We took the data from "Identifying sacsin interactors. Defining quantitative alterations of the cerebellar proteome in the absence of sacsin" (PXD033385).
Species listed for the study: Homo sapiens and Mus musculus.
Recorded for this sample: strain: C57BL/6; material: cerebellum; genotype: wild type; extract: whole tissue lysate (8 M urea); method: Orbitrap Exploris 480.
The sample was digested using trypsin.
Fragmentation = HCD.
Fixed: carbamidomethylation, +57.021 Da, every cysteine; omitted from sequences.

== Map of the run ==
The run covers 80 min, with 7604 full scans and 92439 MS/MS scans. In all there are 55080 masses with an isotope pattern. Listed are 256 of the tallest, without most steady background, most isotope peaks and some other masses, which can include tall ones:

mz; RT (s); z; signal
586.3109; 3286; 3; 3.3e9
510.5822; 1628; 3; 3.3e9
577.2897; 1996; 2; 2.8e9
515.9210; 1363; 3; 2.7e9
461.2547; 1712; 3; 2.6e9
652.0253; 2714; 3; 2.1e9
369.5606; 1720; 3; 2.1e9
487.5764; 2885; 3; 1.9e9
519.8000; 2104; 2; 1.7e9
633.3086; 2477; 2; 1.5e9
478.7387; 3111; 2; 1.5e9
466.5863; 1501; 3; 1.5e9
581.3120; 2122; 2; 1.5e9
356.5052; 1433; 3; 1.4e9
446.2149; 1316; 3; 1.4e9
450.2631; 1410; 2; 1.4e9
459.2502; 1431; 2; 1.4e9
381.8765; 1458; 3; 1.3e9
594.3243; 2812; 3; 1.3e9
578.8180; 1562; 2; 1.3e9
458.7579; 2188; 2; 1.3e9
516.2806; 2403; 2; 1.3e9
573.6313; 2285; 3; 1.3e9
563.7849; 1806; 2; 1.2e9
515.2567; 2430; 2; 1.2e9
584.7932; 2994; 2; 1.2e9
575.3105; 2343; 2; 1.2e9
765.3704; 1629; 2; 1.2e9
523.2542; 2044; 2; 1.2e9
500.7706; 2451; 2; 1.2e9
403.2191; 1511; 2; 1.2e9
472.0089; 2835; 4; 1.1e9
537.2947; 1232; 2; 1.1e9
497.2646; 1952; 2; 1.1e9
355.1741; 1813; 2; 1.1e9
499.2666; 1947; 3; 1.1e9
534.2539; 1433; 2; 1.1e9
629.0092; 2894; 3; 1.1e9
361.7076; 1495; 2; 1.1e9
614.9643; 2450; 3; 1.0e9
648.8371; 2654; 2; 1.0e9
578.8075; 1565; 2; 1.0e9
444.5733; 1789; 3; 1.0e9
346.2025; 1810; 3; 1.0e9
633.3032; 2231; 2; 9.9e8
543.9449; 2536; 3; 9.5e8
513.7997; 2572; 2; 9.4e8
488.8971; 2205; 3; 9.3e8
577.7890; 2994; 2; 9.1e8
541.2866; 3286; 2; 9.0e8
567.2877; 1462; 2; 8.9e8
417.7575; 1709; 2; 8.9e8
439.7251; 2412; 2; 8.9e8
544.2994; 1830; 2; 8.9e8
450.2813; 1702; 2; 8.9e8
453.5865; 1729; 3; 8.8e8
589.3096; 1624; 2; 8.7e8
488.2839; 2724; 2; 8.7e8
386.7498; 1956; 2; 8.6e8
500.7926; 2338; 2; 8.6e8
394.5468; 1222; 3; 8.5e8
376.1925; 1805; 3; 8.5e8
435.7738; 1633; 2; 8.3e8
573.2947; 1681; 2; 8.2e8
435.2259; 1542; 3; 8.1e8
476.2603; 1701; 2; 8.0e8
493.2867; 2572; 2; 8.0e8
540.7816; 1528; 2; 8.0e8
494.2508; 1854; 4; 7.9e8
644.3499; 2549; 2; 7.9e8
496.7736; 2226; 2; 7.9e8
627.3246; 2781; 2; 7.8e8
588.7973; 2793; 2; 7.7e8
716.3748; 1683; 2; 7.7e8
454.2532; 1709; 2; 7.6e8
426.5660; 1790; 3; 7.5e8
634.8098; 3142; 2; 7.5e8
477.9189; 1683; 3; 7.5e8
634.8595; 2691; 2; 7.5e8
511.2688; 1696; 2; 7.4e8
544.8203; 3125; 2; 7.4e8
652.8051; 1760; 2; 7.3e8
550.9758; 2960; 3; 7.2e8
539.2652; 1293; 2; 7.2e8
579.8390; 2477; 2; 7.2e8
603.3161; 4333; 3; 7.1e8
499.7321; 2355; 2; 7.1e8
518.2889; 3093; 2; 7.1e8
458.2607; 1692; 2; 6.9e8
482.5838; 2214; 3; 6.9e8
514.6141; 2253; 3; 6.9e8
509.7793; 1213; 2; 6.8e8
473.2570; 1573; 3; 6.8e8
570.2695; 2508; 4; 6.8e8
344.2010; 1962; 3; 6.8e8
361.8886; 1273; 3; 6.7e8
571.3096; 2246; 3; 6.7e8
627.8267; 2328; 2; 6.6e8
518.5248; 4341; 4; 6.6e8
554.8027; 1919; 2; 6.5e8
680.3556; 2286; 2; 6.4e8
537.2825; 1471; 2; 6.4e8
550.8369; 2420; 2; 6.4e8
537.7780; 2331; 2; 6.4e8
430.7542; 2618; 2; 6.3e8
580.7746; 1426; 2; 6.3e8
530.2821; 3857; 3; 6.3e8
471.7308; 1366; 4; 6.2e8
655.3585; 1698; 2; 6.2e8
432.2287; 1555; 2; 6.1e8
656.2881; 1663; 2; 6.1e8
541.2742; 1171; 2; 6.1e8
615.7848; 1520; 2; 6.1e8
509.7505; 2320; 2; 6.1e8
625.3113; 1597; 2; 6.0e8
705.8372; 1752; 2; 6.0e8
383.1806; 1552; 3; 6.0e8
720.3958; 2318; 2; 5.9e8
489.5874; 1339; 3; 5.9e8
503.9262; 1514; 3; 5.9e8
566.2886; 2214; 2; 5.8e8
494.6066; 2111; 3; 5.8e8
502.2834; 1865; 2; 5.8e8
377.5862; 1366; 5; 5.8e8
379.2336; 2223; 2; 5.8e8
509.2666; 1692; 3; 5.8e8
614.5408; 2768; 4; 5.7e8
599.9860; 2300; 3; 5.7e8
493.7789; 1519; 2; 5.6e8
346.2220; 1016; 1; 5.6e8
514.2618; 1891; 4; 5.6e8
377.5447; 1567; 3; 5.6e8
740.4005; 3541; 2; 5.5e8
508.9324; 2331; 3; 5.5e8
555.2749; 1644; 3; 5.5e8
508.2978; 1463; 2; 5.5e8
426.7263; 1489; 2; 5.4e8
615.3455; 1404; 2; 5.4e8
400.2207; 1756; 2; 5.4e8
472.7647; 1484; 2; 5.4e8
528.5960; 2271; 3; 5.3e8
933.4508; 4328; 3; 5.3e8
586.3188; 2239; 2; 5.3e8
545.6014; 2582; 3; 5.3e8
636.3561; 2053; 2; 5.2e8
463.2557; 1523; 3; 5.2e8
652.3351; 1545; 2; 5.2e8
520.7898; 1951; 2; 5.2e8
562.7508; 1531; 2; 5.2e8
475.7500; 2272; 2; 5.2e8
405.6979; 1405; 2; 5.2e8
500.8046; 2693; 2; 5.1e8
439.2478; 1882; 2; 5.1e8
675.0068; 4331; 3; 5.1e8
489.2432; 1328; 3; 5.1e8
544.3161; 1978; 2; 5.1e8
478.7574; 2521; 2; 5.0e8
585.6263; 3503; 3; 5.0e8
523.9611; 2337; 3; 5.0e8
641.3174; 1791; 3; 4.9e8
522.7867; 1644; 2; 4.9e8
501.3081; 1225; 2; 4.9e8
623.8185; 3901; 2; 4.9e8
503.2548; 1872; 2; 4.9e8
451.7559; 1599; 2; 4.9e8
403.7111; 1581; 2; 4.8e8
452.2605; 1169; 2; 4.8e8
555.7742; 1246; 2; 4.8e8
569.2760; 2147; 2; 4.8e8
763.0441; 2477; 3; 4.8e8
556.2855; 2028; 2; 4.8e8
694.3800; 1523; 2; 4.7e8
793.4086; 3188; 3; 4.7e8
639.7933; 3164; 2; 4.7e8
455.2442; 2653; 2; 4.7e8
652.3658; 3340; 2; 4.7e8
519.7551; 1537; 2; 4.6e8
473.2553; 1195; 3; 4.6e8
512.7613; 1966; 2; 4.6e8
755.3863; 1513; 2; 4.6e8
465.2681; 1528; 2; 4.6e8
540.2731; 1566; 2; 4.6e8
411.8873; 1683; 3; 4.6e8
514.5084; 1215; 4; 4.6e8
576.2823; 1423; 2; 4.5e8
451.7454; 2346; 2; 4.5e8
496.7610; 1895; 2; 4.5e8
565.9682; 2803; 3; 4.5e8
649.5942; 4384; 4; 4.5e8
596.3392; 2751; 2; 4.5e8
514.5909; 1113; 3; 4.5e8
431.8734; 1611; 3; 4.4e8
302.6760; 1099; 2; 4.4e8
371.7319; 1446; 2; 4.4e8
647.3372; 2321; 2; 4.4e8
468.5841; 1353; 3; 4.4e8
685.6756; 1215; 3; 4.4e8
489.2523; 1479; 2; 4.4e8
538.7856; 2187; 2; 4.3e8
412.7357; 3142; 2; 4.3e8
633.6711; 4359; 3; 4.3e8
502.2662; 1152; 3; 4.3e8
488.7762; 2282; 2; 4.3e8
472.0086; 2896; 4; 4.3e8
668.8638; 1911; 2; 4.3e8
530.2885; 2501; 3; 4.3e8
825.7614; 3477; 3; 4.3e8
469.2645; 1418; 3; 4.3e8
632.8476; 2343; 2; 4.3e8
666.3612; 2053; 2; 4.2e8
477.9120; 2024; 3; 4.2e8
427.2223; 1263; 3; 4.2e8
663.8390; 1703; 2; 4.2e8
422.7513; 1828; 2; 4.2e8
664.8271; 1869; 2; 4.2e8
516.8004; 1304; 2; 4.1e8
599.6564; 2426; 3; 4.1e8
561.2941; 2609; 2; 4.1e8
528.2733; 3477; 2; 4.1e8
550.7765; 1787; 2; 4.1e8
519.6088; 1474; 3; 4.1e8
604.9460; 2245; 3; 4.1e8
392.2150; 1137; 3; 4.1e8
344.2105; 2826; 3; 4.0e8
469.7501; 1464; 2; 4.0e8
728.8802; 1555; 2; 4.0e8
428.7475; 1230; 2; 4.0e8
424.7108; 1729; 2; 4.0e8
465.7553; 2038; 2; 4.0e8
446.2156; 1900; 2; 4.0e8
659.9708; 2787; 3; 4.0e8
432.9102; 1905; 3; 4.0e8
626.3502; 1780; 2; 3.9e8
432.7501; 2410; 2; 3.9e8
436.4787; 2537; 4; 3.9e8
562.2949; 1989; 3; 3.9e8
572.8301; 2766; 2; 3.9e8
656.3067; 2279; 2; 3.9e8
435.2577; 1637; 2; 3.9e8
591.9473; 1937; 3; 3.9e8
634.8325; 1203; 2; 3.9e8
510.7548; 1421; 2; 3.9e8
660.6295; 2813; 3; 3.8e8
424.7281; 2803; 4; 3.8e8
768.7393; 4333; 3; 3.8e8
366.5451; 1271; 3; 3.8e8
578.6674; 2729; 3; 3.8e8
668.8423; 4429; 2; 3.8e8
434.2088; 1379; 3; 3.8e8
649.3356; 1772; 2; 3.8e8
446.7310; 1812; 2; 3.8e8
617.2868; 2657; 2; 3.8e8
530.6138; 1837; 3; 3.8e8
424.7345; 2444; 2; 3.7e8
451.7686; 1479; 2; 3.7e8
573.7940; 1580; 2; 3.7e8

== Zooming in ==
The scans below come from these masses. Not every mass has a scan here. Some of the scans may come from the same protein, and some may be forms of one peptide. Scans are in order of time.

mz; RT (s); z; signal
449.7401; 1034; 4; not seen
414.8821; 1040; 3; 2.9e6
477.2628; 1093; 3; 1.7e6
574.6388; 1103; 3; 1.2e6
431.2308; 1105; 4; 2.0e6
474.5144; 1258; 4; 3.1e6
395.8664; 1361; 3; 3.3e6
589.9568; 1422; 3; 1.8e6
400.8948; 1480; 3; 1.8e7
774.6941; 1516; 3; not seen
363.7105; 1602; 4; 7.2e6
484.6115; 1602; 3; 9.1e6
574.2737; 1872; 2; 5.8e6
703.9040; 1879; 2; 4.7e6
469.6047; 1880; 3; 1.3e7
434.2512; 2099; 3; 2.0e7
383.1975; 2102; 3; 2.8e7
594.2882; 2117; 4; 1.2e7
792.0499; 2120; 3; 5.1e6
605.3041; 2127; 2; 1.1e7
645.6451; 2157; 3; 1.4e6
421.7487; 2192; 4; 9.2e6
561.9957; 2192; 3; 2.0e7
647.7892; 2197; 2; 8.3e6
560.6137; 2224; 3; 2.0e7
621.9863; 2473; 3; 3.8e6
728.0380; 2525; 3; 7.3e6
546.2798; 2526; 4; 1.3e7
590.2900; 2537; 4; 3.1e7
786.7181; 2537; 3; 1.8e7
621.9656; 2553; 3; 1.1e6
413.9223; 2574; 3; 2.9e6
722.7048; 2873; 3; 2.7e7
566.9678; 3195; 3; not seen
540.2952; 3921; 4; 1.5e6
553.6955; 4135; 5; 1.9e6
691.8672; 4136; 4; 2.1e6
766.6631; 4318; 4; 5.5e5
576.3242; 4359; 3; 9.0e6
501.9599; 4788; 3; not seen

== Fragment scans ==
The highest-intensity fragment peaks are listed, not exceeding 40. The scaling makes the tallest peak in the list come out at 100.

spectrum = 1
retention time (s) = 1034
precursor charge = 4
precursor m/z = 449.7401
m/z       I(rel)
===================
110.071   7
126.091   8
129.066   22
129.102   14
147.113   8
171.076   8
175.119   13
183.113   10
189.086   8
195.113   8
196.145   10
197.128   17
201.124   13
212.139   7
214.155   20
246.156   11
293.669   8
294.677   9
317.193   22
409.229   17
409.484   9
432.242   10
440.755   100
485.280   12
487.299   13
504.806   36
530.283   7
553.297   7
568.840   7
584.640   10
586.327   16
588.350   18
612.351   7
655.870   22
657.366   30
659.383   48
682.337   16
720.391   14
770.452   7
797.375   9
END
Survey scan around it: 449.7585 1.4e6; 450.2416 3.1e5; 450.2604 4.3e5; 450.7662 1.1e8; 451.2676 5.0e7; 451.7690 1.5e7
Top candidate: GAEVESSQPLRNPQRK [90%]
Peak annotations: 129.066 (b2), 129.102 (y1-H2O), 147.113 (y1), 504.806 (y8^2+), 568.840 (y9^2+), 612.351 (y10^2+), 655.870 (y11^2+), 720.391 (y12^2+)

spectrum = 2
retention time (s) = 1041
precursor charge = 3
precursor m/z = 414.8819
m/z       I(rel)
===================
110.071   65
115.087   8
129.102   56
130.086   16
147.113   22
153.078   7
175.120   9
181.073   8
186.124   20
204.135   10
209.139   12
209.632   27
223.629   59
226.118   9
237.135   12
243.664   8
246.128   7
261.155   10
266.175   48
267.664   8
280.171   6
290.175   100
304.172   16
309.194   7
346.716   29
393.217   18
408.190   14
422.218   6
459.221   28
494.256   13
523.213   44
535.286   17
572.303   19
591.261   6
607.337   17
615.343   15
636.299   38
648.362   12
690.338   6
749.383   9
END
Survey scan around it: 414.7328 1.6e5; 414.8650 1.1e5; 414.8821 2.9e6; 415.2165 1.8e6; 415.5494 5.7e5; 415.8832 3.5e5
Top candidate: HKPMLIDM(+15.99)NK [99%]
Peak annotations: 110.071 (imm H), 129.102 (y1-H2O), 130.086 (y1-NH3), 147.113 (y1), 261.155 (y2), 304.172 (b5^2+), 408.190 (y3), 459.221 (y4-CH4SO), 494.256 (b4), 523.213 (y4), 572.303 (y5-CH4SO), 607.337 (b5), 636.299 (y5), 749.383 (y6)

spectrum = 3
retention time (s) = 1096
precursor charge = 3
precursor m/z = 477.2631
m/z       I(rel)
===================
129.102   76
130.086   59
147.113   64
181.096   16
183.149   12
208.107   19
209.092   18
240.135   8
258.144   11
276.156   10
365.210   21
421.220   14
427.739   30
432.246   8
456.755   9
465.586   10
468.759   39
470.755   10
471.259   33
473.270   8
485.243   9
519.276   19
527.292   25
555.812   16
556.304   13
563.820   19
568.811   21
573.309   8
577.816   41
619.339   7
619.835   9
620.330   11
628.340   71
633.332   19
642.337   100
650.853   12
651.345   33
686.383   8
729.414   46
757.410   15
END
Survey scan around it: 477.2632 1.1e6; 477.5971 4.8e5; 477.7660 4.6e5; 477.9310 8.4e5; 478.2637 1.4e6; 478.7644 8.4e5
Top candidate: QRAEAERVLTEK [99%]
Peak annotations: 129.102 (y1-H2O), 130.086 (y1-NH3), 147.113 (y1), 258.144 (y2-H2O), 276.156 (y2), 421.220 (b7^2+), 470.755 (b8^2+), 471.259 (parent-H2O^3+), 473.270 (y8^2+), 485.243 (b4), 527.292 (b9^2+), 568.811 (b10-H2O^2+), 573.309 (y10^2+), 577.816 (b10^2+), 633.332 (b11-H2O^2+), 642.337 (b11^2+)

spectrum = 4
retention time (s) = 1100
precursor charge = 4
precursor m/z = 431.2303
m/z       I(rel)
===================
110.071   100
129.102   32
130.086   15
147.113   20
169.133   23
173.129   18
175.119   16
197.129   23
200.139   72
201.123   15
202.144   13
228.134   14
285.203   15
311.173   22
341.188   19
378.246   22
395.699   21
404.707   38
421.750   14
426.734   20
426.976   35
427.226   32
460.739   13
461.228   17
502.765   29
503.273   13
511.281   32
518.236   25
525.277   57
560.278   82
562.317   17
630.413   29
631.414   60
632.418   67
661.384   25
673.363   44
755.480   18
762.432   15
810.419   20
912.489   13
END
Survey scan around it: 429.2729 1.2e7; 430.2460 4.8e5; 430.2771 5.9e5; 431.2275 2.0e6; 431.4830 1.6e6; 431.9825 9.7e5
Top candidate: RKQEELQHLEQQR [90%]
Peak annotations: 110.071 (imm H), 175.119 (y1), 285.203 (b2), 426.976 (parent-NH3^4+), 427.226 (parent-NH3^4+ isotope), 460.739 (y7-H2O^2+), 461.228 (y7-NH3^2+), 525.277 (b8^2+), 560.278 (y4), 673.363 (y5), 810.419 (y6), 912.489 (b7)

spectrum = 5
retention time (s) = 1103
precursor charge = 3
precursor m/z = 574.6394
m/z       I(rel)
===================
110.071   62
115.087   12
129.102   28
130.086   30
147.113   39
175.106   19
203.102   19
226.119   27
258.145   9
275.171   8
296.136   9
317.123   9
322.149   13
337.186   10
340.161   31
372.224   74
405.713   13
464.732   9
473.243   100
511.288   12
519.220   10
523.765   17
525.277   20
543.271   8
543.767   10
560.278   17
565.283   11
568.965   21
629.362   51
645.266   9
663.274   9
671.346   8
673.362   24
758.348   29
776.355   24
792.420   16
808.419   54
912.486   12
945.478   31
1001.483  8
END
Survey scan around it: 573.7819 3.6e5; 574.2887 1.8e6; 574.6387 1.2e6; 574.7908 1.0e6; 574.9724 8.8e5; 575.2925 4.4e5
The same neutral mass as scan 4, in a different charge state and at about the same time. Recurring here: that scan's b7, b8^2+, y4 and y5.
Top candidate: RKQEELQHLEQQR [90%]
Peak annotations: 110.071 (imm H), 337.186 (y5^2+), 405.713 (y6^2+), 525.277 (b8^2+), 560.278 (y4), 568.965 (parent-NH3^3+), 671.346 (b5), 673.362 (y5), 912.486 (b7)

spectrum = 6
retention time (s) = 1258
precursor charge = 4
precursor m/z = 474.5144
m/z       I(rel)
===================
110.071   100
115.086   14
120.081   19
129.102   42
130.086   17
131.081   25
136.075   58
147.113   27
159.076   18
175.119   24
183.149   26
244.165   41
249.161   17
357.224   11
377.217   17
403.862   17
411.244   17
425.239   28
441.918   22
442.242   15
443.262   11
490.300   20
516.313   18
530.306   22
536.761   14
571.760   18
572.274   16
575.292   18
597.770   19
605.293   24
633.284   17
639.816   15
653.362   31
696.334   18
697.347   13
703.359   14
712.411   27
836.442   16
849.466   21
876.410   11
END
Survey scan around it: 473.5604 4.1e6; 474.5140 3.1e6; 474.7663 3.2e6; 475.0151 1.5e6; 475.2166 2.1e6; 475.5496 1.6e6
Top candidate: SRLLANGHPILNNNHPK [90%]
Peak annotations: 110.071 (imm H), 129.102 (y1-H2O), 130.086 (y1-NH3), 147.113 (y1), 244.165 (y2), 357.224 (b3), 425.239 (b8^2+), 530.306 (b10^2+), 712.411 (b7), 836.442 (y7), 849.466 (b8)

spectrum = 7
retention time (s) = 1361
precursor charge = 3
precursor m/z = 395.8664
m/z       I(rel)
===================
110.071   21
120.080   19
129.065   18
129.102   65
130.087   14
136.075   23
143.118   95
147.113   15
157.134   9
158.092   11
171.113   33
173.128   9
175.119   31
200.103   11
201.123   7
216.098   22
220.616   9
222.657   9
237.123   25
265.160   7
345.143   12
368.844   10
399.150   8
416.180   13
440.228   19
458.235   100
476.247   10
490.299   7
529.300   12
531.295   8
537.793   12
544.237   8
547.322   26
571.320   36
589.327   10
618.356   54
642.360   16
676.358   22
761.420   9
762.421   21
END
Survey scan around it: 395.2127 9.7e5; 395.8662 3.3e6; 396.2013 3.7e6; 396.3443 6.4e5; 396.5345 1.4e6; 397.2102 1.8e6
Top candidate: unassigned

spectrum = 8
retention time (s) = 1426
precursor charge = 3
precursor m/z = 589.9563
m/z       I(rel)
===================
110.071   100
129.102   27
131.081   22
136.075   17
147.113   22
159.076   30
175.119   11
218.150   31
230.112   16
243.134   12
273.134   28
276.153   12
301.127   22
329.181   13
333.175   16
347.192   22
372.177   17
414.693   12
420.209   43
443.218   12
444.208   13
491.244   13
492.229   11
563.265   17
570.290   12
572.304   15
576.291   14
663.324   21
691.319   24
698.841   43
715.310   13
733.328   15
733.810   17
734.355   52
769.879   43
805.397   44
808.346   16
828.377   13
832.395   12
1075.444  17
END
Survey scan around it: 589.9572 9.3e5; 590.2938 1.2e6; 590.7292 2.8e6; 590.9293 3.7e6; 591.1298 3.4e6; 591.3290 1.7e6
Top candidate: SAAAAAADNERSHLMPR [90%]
Peak annotations: 110.071 (imm H), 131.081 (a2), 159.076 (b2), 175.119 (y1), 230.112 (b3), 570.290 (y9^2+), 663.324 (y11^2+), 698.841 (y12^2+), 734.355 (y13^2+), 769.879 (y14^2+), 805.397 (y15^2+), 832.395 (y16-NH3^2+)
Apparently also in the isolation window: EHHLSEVQNMASEEK, charge 3, m/z 589.93; its peaks: 147.113 (y1), 276.153 (y2), 492.229 (y4), 563.265 (y5), 733.328 (b6), 808.346 (y7)

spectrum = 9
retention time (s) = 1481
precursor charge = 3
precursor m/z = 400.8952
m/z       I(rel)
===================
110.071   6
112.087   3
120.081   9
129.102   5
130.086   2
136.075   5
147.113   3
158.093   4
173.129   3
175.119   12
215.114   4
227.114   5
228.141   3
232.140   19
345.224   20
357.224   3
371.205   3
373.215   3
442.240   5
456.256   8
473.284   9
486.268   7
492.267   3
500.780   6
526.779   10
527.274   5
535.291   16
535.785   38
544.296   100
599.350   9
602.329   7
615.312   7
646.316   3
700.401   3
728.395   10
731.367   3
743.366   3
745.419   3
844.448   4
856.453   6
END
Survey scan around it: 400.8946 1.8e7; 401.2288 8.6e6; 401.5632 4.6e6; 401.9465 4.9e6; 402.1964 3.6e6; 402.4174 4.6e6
Top candidate: ISRLEEQLGR [99%]
Peak annotations: 112.087 (imm R-NH3), 158.093 (y1-NH3), 173.129 (a2), 175.119 (y1), 215.114 (y2-NH3), 232.140 (y2), 345.224 (y3), 357.224 (b3), 456.256 (y4-NH3), 473.284 (y4), 486.268 (int SRLE), 492.267 (y8-NH3^2+), 500.780 (y8^2+), 535.291 (y9-H2O^2+), 535.785 (y9-NH3^2+), 544.296 (y9^2+), 599.350 (b5), 602.329 (y5), 700.401 (a6), 728.395 (b6), 731.367 (y6), 844.448 (y7), 856.453 (b7)

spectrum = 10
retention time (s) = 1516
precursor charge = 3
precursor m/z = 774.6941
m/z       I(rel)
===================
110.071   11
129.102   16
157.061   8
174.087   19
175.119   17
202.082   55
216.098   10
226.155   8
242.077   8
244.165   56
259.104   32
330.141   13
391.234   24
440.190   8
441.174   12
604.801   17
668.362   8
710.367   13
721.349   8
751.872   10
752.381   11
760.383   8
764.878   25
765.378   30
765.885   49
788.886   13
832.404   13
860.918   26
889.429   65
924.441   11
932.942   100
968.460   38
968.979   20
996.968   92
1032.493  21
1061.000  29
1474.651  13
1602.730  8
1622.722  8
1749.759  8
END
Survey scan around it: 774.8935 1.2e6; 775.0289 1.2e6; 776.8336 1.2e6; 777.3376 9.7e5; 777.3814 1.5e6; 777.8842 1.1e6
Top candidate: NSGAGASGGSGSGENGRVVSQDFPK [99%]
Peak annotations: 129.102 (y1-H2O), 174.087 (a2), 202.082 (b2), 216.098 (int SQ), 226.155 (y2-H2O), 242.077 (b3-NH3), 244.165 (y2), 259.104 (b3), 330.141 (b4), 391.234 (y3), 440.190 (b6-H2O), 441.174 (b6-NH3), 721.349 (y6), 751.872 (y14-NH3^2+), 760.383 (y14^2+), 788.886 (y15^2+), 832.404 (y16^2+), 860.918 (y17^2+), 889.429 (y18^2+), 932.942 (y19^2+), 968.460 (y20^2+), 996.968 (y21^2+), 1032.493 (y22^2+), 1061.000 (y23^2+)

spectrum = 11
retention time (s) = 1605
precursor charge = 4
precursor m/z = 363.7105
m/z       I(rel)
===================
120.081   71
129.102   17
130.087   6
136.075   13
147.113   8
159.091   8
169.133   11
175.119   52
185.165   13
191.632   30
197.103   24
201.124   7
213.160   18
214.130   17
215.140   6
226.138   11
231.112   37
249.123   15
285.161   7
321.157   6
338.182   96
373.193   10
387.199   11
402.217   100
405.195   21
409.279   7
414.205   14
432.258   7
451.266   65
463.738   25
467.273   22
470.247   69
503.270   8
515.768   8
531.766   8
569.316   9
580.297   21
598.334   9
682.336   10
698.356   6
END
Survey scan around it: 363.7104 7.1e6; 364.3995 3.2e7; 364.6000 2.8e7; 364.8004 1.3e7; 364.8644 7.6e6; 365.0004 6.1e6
Top candidate: IVITVVEEHERK [99%]
Peak annotations: 129.102 (y1-H2O), 130.087 (y1-NH3), 147.113 (y1), 185.165 (a2), 213.160 (b2), 285.161 (y4^2+), 405.195 (y6-H2O^2+), 409.279 (b4-H2O), 414.205 (y6^2+), 432.258 (y3), 463.738 (y7^2+), 569.316 (y4), 698.356 (y5)

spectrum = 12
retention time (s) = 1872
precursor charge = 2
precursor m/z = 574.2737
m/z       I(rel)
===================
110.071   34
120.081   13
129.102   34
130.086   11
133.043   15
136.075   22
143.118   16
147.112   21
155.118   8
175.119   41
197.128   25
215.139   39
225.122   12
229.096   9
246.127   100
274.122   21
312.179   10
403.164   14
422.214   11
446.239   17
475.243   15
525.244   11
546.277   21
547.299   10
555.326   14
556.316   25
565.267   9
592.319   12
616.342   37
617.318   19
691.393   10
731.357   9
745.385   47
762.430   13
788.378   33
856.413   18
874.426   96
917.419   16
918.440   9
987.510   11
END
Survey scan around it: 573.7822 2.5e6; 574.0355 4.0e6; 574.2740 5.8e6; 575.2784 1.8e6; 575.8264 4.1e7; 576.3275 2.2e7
Top candidate: CLEEGLGVDR [99%]
Peak annotations: 133.043 (a1), 175.119 (y1), 246.127 (a2), 274.122 (b2), 403.164 (b3), 446.239 (y4), 565.267 (parent-H2O^2+), 616.342 (y6), 745.385 (y7), 856.413 (y8-H2O), 874.426 (y8), 987.510 (y9)

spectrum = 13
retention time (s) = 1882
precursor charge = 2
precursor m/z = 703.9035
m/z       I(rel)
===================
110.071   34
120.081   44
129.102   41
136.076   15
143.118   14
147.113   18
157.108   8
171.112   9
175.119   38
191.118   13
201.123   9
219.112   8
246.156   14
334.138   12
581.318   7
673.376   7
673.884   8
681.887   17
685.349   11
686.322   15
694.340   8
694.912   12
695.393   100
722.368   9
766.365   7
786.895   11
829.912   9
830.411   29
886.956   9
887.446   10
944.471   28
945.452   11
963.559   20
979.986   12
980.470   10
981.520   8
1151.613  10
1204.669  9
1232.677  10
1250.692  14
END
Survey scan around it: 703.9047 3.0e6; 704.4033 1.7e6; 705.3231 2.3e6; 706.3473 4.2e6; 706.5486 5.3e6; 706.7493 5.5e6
Top candidate: RVGIITWHPTAR [99%]
Peak annotations: 110.071 (imm H), 157.108 (y1-H2O), 175.119 (y1), 246.156 (y2), 581.318 (y5), 694.912 (parent-H2O^2+), 695.393 (parent-NH3^2+), 963.559 (b8), 981.520 (y8), 1151.613 (y10), 1232.677 (b11), 1250.692 (y11)

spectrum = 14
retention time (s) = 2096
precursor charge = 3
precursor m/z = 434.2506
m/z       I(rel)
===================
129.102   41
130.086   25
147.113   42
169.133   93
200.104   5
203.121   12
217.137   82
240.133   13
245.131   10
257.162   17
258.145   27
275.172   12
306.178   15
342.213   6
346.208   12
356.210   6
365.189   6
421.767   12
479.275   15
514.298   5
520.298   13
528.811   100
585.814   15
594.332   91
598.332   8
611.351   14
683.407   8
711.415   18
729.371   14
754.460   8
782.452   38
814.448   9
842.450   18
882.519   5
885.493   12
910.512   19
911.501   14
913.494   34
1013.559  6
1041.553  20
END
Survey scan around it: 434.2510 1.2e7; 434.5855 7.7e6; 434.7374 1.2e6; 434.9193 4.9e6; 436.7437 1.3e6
Top candidate: IMVDRINLAQK [99%]
Peak annotations: 129.102 (y1-H2O), 130.086 (y1-NH3), 147.113 (y1), 200.104 (int AQ), 217.137 (a2), 245.131 (b2), 257.162 (y2-H2O), 258.145 (y2-NH3), 275.172 (y2), 346.208 (y3), 421.767 (y7^2+), 479.275 (y8^2+), 520.298 (y9-NH3^2+), 528.811 (y9^2+), 585.814 (y10-NH3^2+), 594.332 (y10^2+), 842.450 (b7)

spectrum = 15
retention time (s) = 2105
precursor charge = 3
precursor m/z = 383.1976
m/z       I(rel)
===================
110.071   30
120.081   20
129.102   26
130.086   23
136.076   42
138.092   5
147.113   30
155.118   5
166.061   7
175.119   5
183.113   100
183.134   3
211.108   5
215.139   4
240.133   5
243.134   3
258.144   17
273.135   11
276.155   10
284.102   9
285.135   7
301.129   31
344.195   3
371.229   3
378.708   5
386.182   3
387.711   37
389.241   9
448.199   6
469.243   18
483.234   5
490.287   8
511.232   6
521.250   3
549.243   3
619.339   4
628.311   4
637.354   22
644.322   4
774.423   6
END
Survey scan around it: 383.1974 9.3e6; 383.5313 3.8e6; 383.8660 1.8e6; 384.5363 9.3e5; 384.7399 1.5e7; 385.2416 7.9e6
Top candidate: (-18.01)-EVYHFTLEK [70%]
Peak annotations: 110.071 (imm H), 120.081 (imm F), 129.102 (y1-H2O), 130.086 (y1-NH3), 136.076 (imm Y), 147.113 (y1), 183.113 (a2), 211.108 (b2), 215.139 (int TL), 243.134 (int LE), 258.144 (y2-H2O), 273.135 (int YH-CO), 276.155 (y2), 285.135 (int HF), 301.129 (int YH), 371.229 (y3-H2O), 378.708 (y6-H2O^2+), 386.182 (int HFT), 387.711 (y6^2+), 389.241 (y3), 448.199 (int YHF), 469.243 (y7^2+), 483.234 (a4), 490.287 (y4), 511.232 (b4), 549.243 (int YHFT), 637.354 (y5)

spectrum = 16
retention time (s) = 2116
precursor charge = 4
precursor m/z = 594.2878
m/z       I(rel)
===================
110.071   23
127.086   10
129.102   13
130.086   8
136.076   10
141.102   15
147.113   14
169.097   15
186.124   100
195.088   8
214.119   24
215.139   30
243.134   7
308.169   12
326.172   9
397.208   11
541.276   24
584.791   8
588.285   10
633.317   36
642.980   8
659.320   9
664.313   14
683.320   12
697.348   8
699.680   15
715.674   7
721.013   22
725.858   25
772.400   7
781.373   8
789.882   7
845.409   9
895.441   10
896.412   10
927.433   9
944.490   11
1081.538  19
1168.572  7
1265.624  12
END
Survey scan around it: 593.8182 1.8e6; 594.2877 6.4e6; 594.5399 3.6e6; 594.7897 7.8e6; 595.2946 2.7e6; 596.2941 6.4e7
Top candidate: NVLGHM(+15.99)QQGGAPSPFDRNFGTK [99%]
Peak annotations: 110.071 (imm H), 129.102 (y1-H2O), 130.086 (y1-NH3), 141.102 (int AP-CO), 147.113 (y1), 169.097 (int AP), 186.124 (a2), 195.088 (int GH), 214.119 (b2), 308.169 (int LGH), 541.276 (y9^2+), 584.791 (y10^2+), 633.317 (y11^2+), 664.313 (y18^3+), 683.320 (y19^3+), 697.348 (y13^2+), 721.013 (y20^3+), 725.858 (y14^2+), 781.373 (y15-NH3^2+), 789.882 (y15^2+), 845.409 (y16-NH3^2+), 896.412 (b17-NH3^2+), 927.433 (y17^2+), 1081.538 (y9), 1168.572 (y10), 1265.624 (y11)

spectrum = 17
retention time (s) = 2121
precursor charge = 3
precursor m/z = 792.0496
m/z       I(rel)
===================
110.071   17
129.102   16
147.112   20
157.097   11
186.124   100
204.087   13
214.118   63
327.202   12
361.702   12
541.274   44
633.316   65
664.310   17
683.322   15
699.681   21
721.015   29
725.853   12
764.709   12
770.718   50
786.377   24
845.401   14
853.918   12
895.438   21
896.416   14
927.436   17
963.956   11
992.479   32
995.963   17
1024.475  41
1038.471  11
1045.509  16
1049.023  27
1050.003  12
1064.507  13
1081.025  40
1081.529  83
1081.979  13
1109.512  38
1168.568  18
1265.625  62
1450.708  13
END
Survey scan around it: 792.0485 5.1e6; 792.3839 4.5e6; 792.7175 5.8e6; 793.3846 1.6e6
The same neutral mass as scan 16, in a different charge state and at about the same time. Shared peaks include that scan's y9^2+, y10, y11, y11^2+, y14^2+, y17^2+, y19^3+ and y20^3+.
Top candidate: NVLGHM(+15.99)QQGGAPSPFDRNFGTK [99%]
Peak annotations: 110.071 (imm H), 129.102 (y1-H2O), 147.112 (y1), 186.124 (a2), 214.118 (b2), 327.202 (b3), 361.702 (y6^2+), 541.274 (y9^2+), 633.316 (y11^2+), 683.322 (y19^3+), 721.015 (y20^3+), 725.853 (y14^2+), 770.718 (parent-CH4SO^3+), 786.377 (parent-NH3^3+), 845.401 (y16-NH3^2+), 853.918 (y16^2+), 895.438 (y17-CH4SO^2+), 896.416 (b17-NH3^2+), 927.436 (y17^2+), 963.956 (y18-CH4SO^2+), 992.479 (y19-CH4SO^2+), 995.963 (y18^2+), 1024.475 (y19^2+), 1038.471 (b10), 1045.509 (b11-CH4SO), 1064.507 (y9-NH3), 1081.025 (y20^2+), 1081.529 (y9), 1109.512 (b11), 1168.568 (y10), 1265.625 (y11), 1450.708 (y14)

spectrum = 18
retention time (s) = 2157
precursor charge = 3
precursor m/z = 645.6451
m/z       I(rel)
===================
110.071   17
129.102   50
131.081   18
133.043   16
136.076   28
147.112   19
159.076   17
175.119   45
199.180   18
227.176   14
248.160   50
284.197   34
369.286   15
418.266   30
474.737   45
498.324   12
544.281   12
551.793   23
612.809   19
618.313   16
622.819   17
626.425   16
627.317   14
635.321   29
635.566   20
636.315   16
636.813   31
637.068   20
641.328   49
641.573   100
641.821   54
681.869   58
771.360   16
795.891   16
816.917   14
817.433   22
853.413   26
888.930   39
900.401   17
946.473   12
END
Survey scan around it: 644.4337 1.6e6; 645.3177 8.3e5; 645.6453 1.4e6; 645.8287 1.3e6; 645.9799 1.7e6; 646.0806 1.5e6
Top candidate: GTADVTRDLQEMKEEGR [90%]
Peak annotations: 131.081 (a2), 159.076 (b2), 175.119 (y1), 618.313 (y5), 795.891 (y13^2+), 853.413 (y14^2+), 888.930 (y15^2+)

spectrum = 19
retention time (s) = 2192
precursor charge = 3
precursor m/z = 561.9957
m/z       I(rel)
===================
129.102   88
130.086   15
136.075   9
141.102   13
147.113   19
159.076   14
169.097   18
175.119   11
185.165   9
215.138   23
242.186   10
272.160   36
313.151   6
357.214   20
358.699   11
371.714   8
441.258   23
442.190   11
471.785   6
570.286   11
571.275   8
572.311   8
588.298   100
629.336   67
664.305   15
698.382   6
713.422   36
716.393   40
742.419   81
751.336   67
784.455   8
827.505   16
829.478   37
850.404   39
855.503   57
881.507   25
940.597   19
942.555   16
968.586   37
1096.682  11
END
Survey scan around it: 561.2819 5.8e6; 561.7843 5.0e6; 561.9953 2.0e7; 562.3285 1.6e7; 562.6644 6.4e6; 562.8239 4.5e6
Top candidate: GRSSIAGLLLKPTNEK [90%]
Peak annotations: 129.102 (y1-H2O), 130.086 (y1-NH3), 147.113 (y1), 242.186 (int LK), 313.151 (int PTN), 358.699 (y6^2+), 371.714 (b8^2+), 442.190 (int PTNE), 471.785 (y8^2+), 570.286 (y5-H2O), 571.275 (y5-NH3), 572.311 (b6), 588.298 (y5), 629.336 (b7), 698.382 (y6-H2O), 716.393 (y6), 742.419 (b8), 827.505 (a9), 829.478 (y7), 855.503 (b9), 940.597 (a10), 942.555 (y8), 968.586 (b10), 1096.682 (b11)
Apparently also in the isolation window: TGLVSSTWDR, charge 2, m/z 561.28; its peaks: 159.076 (b2), 175.119 (y1), 272.160 (b3), 664.305 (y5), 751.336 (y6), 850.404 (y7)

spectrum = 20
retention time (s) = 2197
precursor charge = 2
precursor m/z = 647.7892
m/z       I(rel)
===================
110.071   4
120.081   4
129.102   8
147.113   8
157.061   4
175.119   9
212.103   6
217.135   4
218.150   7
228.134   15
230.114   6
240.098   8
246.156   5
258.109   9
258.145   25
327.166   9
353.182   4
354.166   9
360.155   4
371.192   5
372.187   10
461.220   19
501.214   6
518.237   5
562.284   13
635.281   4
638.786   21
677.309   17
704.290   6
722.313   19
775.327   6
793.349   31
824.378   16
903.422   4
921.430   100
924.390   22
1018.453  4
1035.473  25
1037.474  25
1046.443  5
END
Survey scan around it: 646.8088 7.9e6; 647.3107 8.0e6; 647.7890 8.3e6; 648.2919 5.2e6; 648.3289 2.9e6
Top candidate: QELMASMEEAR [99%]
Peak annotations: 175.119 (y1), 230.114 (a2), 240.098 (b2-H2O), 246.156 (y2), 258.109 (b2), 353.182 (b3-H2O), 354.166 (b3-NH3), 371.192 (b3), 635.281 (y5), 638.786 (parent-H2O^2+), 722.313 (y6), 793.349 (y7), 924.390 (y8), 1037.474 (y9)

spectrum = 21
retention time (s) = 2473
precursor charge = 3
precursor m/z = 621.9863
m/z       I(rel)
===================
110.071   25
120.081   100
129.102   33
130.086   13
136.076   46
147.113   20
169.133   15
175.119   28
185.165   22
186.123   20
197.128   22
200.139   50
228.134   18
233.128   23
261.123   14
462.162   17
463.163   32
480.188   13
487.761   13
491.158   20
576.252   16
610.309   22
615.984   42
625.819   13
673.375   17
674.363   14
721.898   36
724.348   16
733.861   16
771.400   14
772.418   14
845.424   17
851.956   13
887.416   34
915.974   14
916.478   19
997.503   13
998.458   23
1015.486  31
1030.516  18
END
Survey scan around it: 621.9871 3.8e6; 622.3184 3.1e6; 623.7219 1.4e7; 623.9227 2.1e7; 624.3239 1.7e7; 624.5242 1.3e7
Top candidate: QLRSEFERLECLQR [90%]
Peak annotations: 120.081 (imm F), 175.119 (y1), 487.761 (y7^2+), 615.984 (parent-H2O^3+), 625.819 (y9^2+), 733.861 (y11^2+), 845.424 (b13^2+)

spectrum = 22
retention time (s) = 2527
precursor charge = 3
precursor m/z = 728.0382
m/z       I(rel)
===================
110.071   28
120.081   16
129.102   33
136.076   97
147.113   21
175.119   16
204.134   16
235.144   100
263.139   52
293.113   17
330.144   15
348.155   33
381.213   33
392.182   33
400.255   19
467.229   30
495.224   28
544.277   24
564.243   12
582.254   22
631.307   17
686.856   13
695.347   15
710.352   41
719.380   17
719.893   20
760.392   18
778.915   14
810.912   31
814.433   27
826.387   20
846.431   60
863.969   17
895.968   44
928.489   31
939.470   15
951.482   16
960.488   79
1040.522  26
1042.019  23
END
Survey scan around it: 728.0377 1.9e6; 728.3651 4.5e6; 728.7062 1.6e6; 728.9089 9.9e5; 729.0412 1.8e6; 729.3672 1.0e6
Top candidate: VYEVATFYTM(+15.99)YNRKPVGK [99%]
Peak annotations: 120.081 (imm F), 129.102 (y1-H2O), 136.076 (imm Y), 147.113 (y1), 204.134 (y2), 235.144 (a2), 263.139 (b2), 293.113 (int YE), 392.182 (b3), 400.255 (y4), 544.277 (b5-H2O), 686.856 (y11^2+), 760.392 (y12^2+), 778.915 (y13-CH4SO^2+), 810.912 (y13^2+), 814.433 (y14-CH4SO^2+), 846.431 (y14^2+), 863.969 (y15-CH4SO^2+), 895.968 (y15^2+), 928.489 (y16-CH4SO^2+), 951.482 (y16-H2O^2+), 960.488 (y16^2+), 1042.019 (y17^2+)

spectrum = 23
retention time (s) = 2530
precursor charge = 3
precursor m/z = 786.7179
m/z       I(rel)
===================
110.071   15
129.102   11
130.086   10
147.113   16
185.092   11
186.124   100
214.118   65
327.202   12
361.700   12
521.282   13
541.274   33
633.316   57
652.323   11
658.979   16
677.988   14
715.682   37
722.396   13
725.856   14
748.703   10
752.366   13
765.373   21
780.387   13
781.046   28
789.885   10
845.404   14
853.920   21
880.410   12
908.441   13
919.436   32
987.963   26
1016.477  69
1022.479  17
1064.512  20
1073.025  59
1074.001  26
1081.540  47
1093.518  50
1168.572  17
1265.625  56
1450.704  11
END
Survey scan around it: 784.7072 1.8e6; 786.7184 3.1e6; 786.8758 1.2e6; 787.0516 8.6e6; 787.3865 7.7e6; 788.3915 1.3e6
Relative to scan 16, this peptide measures about 15.99 Da lighter. Shared peaks include that scan's y1, y9, y9^2+, y10, y11, y11^2+, y14^2+ and y15^2+. Shifted by that mass, divided by the ion's charge: that scan's y17^2+ to 919.436, y19^3+ to 677.988, y20^3+ to 715.682.
Top candidate: NVLGHMQQGGAPSPFDRNFGTK [99%]
Peak annotations: 110.071 (imm H), 129.102 (y1-H2O), 130.086 (y1-NH3), 147.113 (y1), 185.092 (int PS), 186.124 (a2), 214.118 (b2), 327.202 (b3), 361.700 (y6^2+), 521.282 (b5), 541.274 (y9^2+), 633.316 (y11^2+), 652.323 (b6), 677.988 (y19^3+), 715.682 (y20^3+), 722.396 (y6), 725.856 (y14^2+), 748.703 (y21^3+), 752.366 (b15-H2O^2+), 780.387 (b7), 781.046 (parent-NH3^3+), 789.885 (y15^2+), 845.404 (y16-NH3^2+), 853.920 (y16^2+), 908.441 (b8), 919.436 (y17^2+), 987.963 (y18^2+), 1016.477 (y19^2+), 1022.479 (b10), 1064.512 (y9-NH3), 1073.025 (y20^2+), 1081.540 (y9), 1093.518 (b11), 1168.572 (y10), 1265.625 (y11), 1450.704 (y14)

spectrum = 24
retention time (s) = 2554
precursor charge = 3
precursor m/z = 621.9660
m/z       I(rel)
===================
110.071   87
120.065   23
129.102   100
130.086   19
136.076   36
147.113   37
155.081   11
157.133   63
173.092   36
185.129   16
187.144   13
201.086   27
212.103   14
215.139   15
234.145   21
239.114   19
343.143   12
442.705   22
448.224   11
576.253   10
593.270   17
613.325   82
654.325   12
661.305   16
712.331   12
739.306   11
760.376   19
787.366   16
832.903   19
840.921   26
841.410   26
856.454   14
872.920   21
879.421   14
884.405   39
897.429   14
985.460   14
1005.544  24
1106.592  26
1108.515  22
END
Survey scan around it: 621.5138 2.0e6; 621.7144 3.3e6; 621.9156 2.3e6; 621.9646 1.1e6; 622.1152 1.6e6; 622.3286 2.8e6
Top candidate: ISRLEEQLGRM(+15.99)ENGDT [60%]
Peak annotations: 120.065 (y1), 856.454 (b7), 872.920 (b15^2+)

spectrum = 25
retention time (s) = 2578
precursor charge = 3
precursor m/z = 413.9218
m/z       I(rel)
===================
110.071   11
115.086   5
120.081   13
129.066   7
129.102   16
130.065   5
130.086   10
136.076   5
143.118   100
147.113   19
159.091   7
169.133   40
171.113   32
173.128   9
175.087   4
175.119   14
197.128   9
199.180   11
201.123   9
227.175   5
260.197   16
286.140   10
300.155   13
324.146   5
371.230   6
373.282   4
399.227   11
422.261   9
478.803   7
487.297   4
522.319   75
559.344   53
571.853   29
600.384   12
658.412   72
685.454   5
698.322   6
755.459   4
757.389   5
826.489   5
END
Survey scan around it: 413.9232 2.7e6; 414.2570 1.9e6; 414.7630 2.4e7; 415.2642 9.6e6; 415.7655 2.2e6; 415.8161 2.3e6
Top candidate: PVSLAGLATVRR [90%]
Peak annotations: 169.133 (a2), 175.119 (y1), 197.128 (b2), 371.230 (int VSLA), 422.261 (y8^2+), 478.803 (y9^2+), 522.319 (y10^2+), 571.853 (y11^2+), 826.489 (y8-NH3)

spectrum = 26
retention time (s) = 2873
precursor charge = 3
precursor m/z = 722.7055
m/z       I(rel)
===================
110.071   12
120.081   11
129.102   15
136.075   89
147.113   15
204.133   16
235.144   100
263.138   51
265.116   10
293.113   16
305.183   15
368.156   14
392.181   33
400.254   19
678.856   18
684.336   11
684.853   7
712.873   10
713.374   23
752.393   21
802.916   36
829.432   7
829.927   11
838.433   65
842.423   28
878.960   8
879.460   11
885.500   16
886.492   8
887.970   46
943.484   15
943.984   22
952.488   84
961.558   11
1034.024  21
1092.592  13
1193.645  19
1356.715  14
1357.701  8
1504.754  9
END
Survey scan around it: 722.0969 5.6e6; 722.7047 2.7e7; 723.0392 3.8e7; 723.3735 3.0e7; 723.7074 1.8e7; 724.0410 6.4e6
Against scan 22, the neutral mass is about 16.00 Da lighter. Recurring here: that scan's b2, b3, y1, y2 and y4. Shifted by that mass, divided by the ion's charge: that scan's y11^2+ to 678.856, y12^2+ to 752.393, y13^2+ to 802.916, y14^2+ to 838.433, y15^2+ to 887.970.
Top candidate: VYEVATFYTMYNRKPVGK [99%]
Peak annotations: 120.081 (imm F), 129.102 (y1-H2O), 136.075 (imm Y), 147.113 (y1), 204.133 (y2), 235.144 (a2), 263.138 (b2), 265.116 (int YT), 293.113 (int YE), 392.181 (b3), 400.254 (y4), 678.856 (y11^2+), 752.393 (y12^2+), 802.916 (y13^2+), 829.432 (y14-H2O^2+), 829.927 (y14-NH3^2+), 838.433 (y14^2+), 878.960 (y15-H2O^2+), 879.460 (y15-NH3^2+), 887.970 (y15^2+), 943.484 (y16-H2O^2+), 943.984 (y16-NH3^2+), 952.488 (y16^2+), 961.558 (y8), 1034.024 (y17^2+), 1092.592 (y9), 1193.645 (y10), 1356.715 (y11)

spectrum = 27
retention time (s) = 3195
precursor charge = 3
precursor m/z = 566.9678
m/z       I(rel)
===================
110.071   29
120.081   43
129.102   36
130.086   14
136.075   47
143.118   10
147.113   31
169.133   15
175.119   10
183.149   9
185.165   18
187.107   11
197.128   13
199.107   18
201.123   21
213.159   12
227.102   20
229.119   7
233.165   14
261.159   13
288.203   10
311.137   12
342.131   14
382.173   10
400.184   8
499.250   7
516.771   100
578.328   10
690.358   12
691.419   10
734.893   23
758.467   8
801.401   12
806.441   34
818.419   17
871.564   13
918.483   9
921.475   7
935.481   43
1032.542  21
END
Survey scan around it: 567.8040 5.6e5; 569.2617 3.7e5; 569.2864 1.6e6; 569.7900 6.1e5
Top candidate: EAQAVPATLQELEATK [90%]
Peak annotations: 129.102 (y1-H2O), 130.086 (y1-NH3), 147.113 (y1), 311.137 (b3-H2O), 382.173 (b4-H2O), 400.184 (b4), 499.250 (b5), 516.771 (y9^2+), 690.358 (y6), 801.401 (y7-NH3), 818.419 (y7), 1032.542 (y9)

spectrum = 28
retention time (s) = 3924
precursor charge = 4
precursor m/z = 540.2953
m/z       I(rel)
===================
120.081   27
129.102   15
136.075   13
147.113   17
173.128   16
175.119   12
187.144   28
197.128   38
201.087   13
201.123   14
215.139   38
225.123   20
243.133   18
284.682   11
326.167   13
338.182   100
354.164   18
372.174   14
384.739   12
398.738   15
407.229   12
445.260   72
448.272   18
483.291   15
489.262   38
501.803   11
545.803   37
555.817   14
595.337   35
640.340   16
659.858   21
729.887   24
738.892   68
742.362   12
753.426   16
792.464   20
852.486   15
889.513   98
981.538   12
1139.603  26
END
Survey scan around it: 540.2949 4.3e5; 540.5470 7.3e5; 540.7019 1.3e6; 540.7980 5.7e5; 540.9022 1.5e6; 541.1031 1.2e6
Top candidate: ELELQEAELTLPSLGKPYK [90%]
Peak annotations: 129.102 (y1-H2O), 136.075 (imm Y), 147.113 (y1), 215.139 (a2), 225.123 (b2-H2O), 243.133 (b2), 354.164 (b3-H2O), 372.174 (b3), 407.229 (y3), 445.260 (y8^2+), 483.291 (int PSLGK), 501.803 (y9^2+), 742.362 (b6), 792.464 (y7), 889.513 (y8)

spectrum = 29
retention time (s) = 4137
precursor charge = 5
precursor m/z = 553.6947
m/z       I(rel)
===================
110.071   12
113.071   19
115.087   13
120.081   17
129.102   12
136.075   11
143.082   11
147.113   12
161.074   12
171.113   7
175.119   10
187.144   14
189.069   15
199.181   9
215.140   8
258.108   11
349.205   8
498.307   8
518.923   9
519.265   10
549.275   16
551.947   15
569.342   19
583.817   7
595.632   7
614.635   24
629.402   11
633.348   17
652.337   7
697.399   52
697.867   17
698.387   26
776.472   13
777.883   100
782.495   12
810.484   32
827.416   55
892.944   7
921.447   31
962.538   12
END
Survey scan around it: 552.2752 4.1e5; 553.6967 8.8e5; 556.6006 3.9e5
Top candidate: ERVLAQLLGMVCEVRPQVHPNYR [99%]
Peak annotations: 110.071 (imm H), 136.075 (imm Y), 161.074 (int GM-CO), 171.113 (int LG), 175.119 (y1), 189.069 (int GM), 349.205 (b6^2+), 498.307 (b4), 518.923 (y12^3+), 549.275 (y4), 551.947 (y13^3+), 569.342 (b5), 583.817 (y9^2+), 595.632 (y14^3+), 614.635 (y15^3+), 633.348 (y10^2+), 652.337 (y16^3+), 697.399 (b6), 697.867 (y11^2+), 777.883 (y12^2+), 782.495 (a7), 810.484 (b7), 827.416 (y13^2+), 892.944 (y14^2+), 921.447 (y15^2+)

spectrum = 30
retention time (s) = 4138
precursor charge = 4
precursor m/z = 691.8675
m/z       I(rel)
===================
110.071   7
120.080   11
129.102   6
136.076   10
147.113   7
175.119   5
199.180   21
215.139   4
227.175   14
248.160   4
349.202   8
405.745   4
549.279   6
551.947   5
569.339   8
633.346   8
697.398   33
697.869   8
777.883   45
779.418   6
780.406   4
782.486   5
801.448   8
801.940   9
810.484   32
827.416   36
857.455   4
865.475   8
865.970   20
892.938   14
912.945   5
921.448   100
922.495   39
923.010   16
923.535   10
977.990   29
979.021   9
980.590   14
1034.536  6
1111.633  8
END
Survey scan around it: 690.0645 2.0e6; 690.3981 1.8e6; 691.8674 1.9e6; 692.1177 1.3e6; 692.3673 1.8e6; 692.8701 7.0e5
Same neutral mass as scan 29, in a different charge state and at about the same time. Shared peaks include scan 29's y4, y10^2+, y11^2+, y12^2+, y13^2+, y13^3+, y14^2+ and y15^2+.
Top candidate: ERVLAQLLGMVCEVRPQVHPNYR [99%]
Peak annotations: 110.071 (imm H), 136.076 (imm Y), 175.119 (y1), 199.180 (int LL-CO), 227.175 (int LL), 349.202 (b6^2+), 405.745 (b7^2+), 549.279 (y4), 551.947 (y13^3+), 569.339 (b5), 633.346 (y10^2+), 697.398 (b6), 697.869 (y11^2+), 777.883 (y12^2+), 782.486 (a7), 810.484 (b7), 827.416 (y13^2+), 892.938 (y14^2+), 921.448 (y15^2+), 977.990 (y16^2+), 980.590 (b9), 1034.536 (y17^2+), 1111.633 (b10)

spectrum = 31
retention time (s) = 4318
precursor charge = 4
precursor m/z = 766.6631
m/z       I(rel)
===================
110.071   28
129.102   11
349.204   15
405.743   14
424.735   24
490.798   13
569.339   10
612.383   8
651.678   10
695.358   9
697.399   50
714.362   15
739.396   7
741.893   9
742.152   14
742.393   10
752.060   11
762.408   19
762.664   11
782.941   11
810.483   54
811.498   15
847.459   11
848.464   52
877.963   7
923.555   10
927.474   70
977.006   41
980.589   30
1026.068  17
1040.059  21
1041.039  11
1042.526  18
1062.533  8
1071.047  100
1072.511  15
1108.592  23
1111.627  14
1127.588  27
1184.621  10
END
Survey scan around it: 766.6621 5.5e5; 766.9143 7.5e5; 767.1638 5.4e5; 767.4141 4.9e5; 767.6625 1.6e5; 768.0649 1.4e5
Compared with scan 30, this peptide measures about 299.18 Da heavier. The peaks in common include scan 30's b5, b6, b6^2+, b7, b7^2+, b9 and b10. Moved by the same mass, divided by the ion's charge: scan 30's y4 to 848.464 (y7 here), y10^2+ to 782.941 (y13^2+ here), y11^2+ to 847.459 (y14^2+ here), y12^2+ to 927.474 (y15^2+ here), y13^2+ to 977.006 (y16^2+ here).
Top candidate: ERVLAQLLGMVCEVRPQVHPNYRVTV [90%]
Peak annotations: 110.071 (imm H), 349.204 (b6^2+), 405.743 (b7^2+), 424.735 (y7^2+), 490.798 (b9^2+), 569.339 (b5), 651.678 (y16^3+), 695.358 (y17^3+), 697.399 (b6), 714.362 (y18^3+), 739.396 (b19^3+), 752.060 (y19^3+), 762.408 (parent-NH3^4+), 762.664 (parent-NH3^4+ isotope), 782.941 (y13^2+), 810.483 (b7), 847.459 (y14^2+), 848.464 (y7), 877.963 (b15^2+), 923.555 (b8), 927.474 (y15^2+), 977.006 (y16^2+), 980.589 (b9), 1040.059 (b18^2+), 1042.526 (y17^2+), 1062.533 (y18-NH3^2+), 1071.047 (y18^2+), 1108.592 (b19^2+), 1111.627 (b10), 1127.588 (y19^2+)

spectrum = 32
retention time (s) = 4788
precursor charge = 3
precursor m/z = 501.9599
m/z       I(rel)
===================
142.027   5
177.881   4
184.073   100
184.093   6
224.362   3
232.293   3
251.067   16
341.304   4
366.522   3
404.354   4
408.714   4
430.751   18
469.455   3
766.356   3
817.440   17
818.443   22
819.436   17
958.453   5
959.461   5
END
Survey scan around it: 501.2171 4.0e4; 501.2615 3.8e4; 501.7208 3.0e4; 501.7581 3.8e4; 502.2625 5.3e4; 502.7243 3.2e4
Top candidate: not identified

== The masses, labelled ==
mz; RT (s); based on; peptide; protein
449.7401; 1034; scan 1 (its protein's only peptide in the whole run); GAEVESSQPLRNPQRK; Igf2r (rests on one peptide)
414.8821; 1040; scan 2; HKPMLIDM(+15.99)NK; Plec
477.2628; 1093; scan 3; QRAEAERVLTEK; Plec
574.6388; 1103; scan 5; RKQEELQHLEQQR; Plec
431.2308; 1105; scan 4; RKQEELQHLEQQR; Plec
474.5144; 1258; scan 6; SRLLANGHPILNNNHPK; Cers2
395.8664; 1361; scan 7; unknown; -
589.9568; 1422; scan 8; SAAAAAADNERSHLMPR; Dab2ip
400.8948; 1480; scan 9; ISRLEEQLGR; Coro1b
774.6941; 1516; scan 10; NSGAGASGGSGSGENGRVVSQDFPK; Gria1
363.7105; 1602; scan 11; IVITVVEEHERK; Plec
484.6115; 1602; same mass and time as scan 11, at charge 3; IVITVVEEHERK; Plec
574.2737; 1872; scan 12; CLEEGLGVDR; Slc1a6
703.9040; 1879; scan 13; RVGIITWHPTAR; Coro1b
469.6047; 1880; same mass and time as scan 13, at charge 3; RVGIITWHPTAR; Coro1b
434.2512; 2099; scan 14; IMVDRINLAQK; Plec
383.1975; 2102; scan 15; (-18.01)-EVYHFTLEK (uncertain); Cops4, if the peptide is right
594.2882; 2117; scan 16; NVLGHM(+15.99)QQGGAPSPFDRNFGTK; Pfkp
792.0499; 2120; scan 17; NVLGHM(+15.99)QQGGAPSPFDRNFGTK; Pfkp
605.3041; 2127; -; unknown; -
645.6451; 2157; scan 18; GTADVTRDLQEMKEEGR; Slc2a1
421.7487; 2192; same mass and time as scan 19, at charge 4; GRSSIAGLLLKPTNEK; Plec
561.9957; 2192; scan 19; GRSSIAGLLLKPTNEK; Plec
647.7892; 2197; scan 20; QELMASMEEAR; Plec
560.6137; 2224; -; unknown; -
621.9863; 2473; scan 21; QLRSEFERLECLQR; Plec
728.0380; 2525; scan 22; VYEVATFYTM(+15.99)YNRKPVGK; Ndufv2
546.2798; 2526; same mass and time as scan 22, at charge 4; VYEVATFYTM(+15.99)YNRKPVGK; Ndufv2
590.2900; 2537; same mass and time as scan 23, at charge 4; NVLGHMQQGGAPSPFDRNFGTK; Pfkp
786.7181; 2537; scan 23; NVLGHMQQGGAPSPFDRNFGTK; Pfkp
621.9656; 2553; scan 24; ISRLEEQLGRM(+15.99)ENGDT (uncertain); Coro1b, if the peptide is right
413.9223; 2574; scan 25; PVSLAGLATVRR; Dab2ip
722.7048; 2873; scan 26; VYEVATFYTMYNRKPVGK; Ndufv2
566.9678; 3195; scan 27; EAQAVPATLQELEATK; Plec
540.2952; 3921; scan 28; ELELQEAELTLPSLGKPYK; Slc1a6
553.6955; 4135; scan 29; ERVLAQLLGMVCEVRPQVHPNYR; Atp6v1g2
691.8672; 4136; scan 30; ERVLAQLLGMVCEVRPQVHPNYR; Atp6v1g2
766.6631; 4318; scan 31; ERVLAQLLGMVCEVRPQVHPNYRVTV; Atp6v1g2
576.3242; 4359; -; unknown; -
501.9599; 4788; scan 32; unknown; -

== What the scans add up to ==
- Scans 2, 3, 4, 5, 11, 14, 19, 20, 21 and 27: 9 peptides of Plectin (Plec, Q9QXS1). These scans cover residues 348-357, 531-544, 1259-1274, 1972-1983, 2691-2701, 2713-2725, 2838-2853, 3102-3113 and 4488-4498 of its 4691 residues.
- Scans 8 and 25: 2 peptides of Disabled homolog 2-interacting protein (Dab2ip, Q3UHC7). These scans cover residues 111-127 and 791-802 of its 1189 residues.
- Scans 9 and 13: 2 peptides of Coronin-1B (Coro1b, Q9WUM3). These scans cover residues 134-145 and 469-478 of its 484 residues. Scan 24 may belong here too.
- Scans 12 and 28: 2 peptides of Excitatory amino acid transporter 4 (Slc1a6, O35544). These scans cover residues 397-406 and 523-541 of its 561 residues.
- Scans 29, 30 and 31: 2 peptides of V-type proton ATPase subunit G 2 (Atp6v1g2, Q9WTT4). These scans cover residues 93-118 of its 118 residues.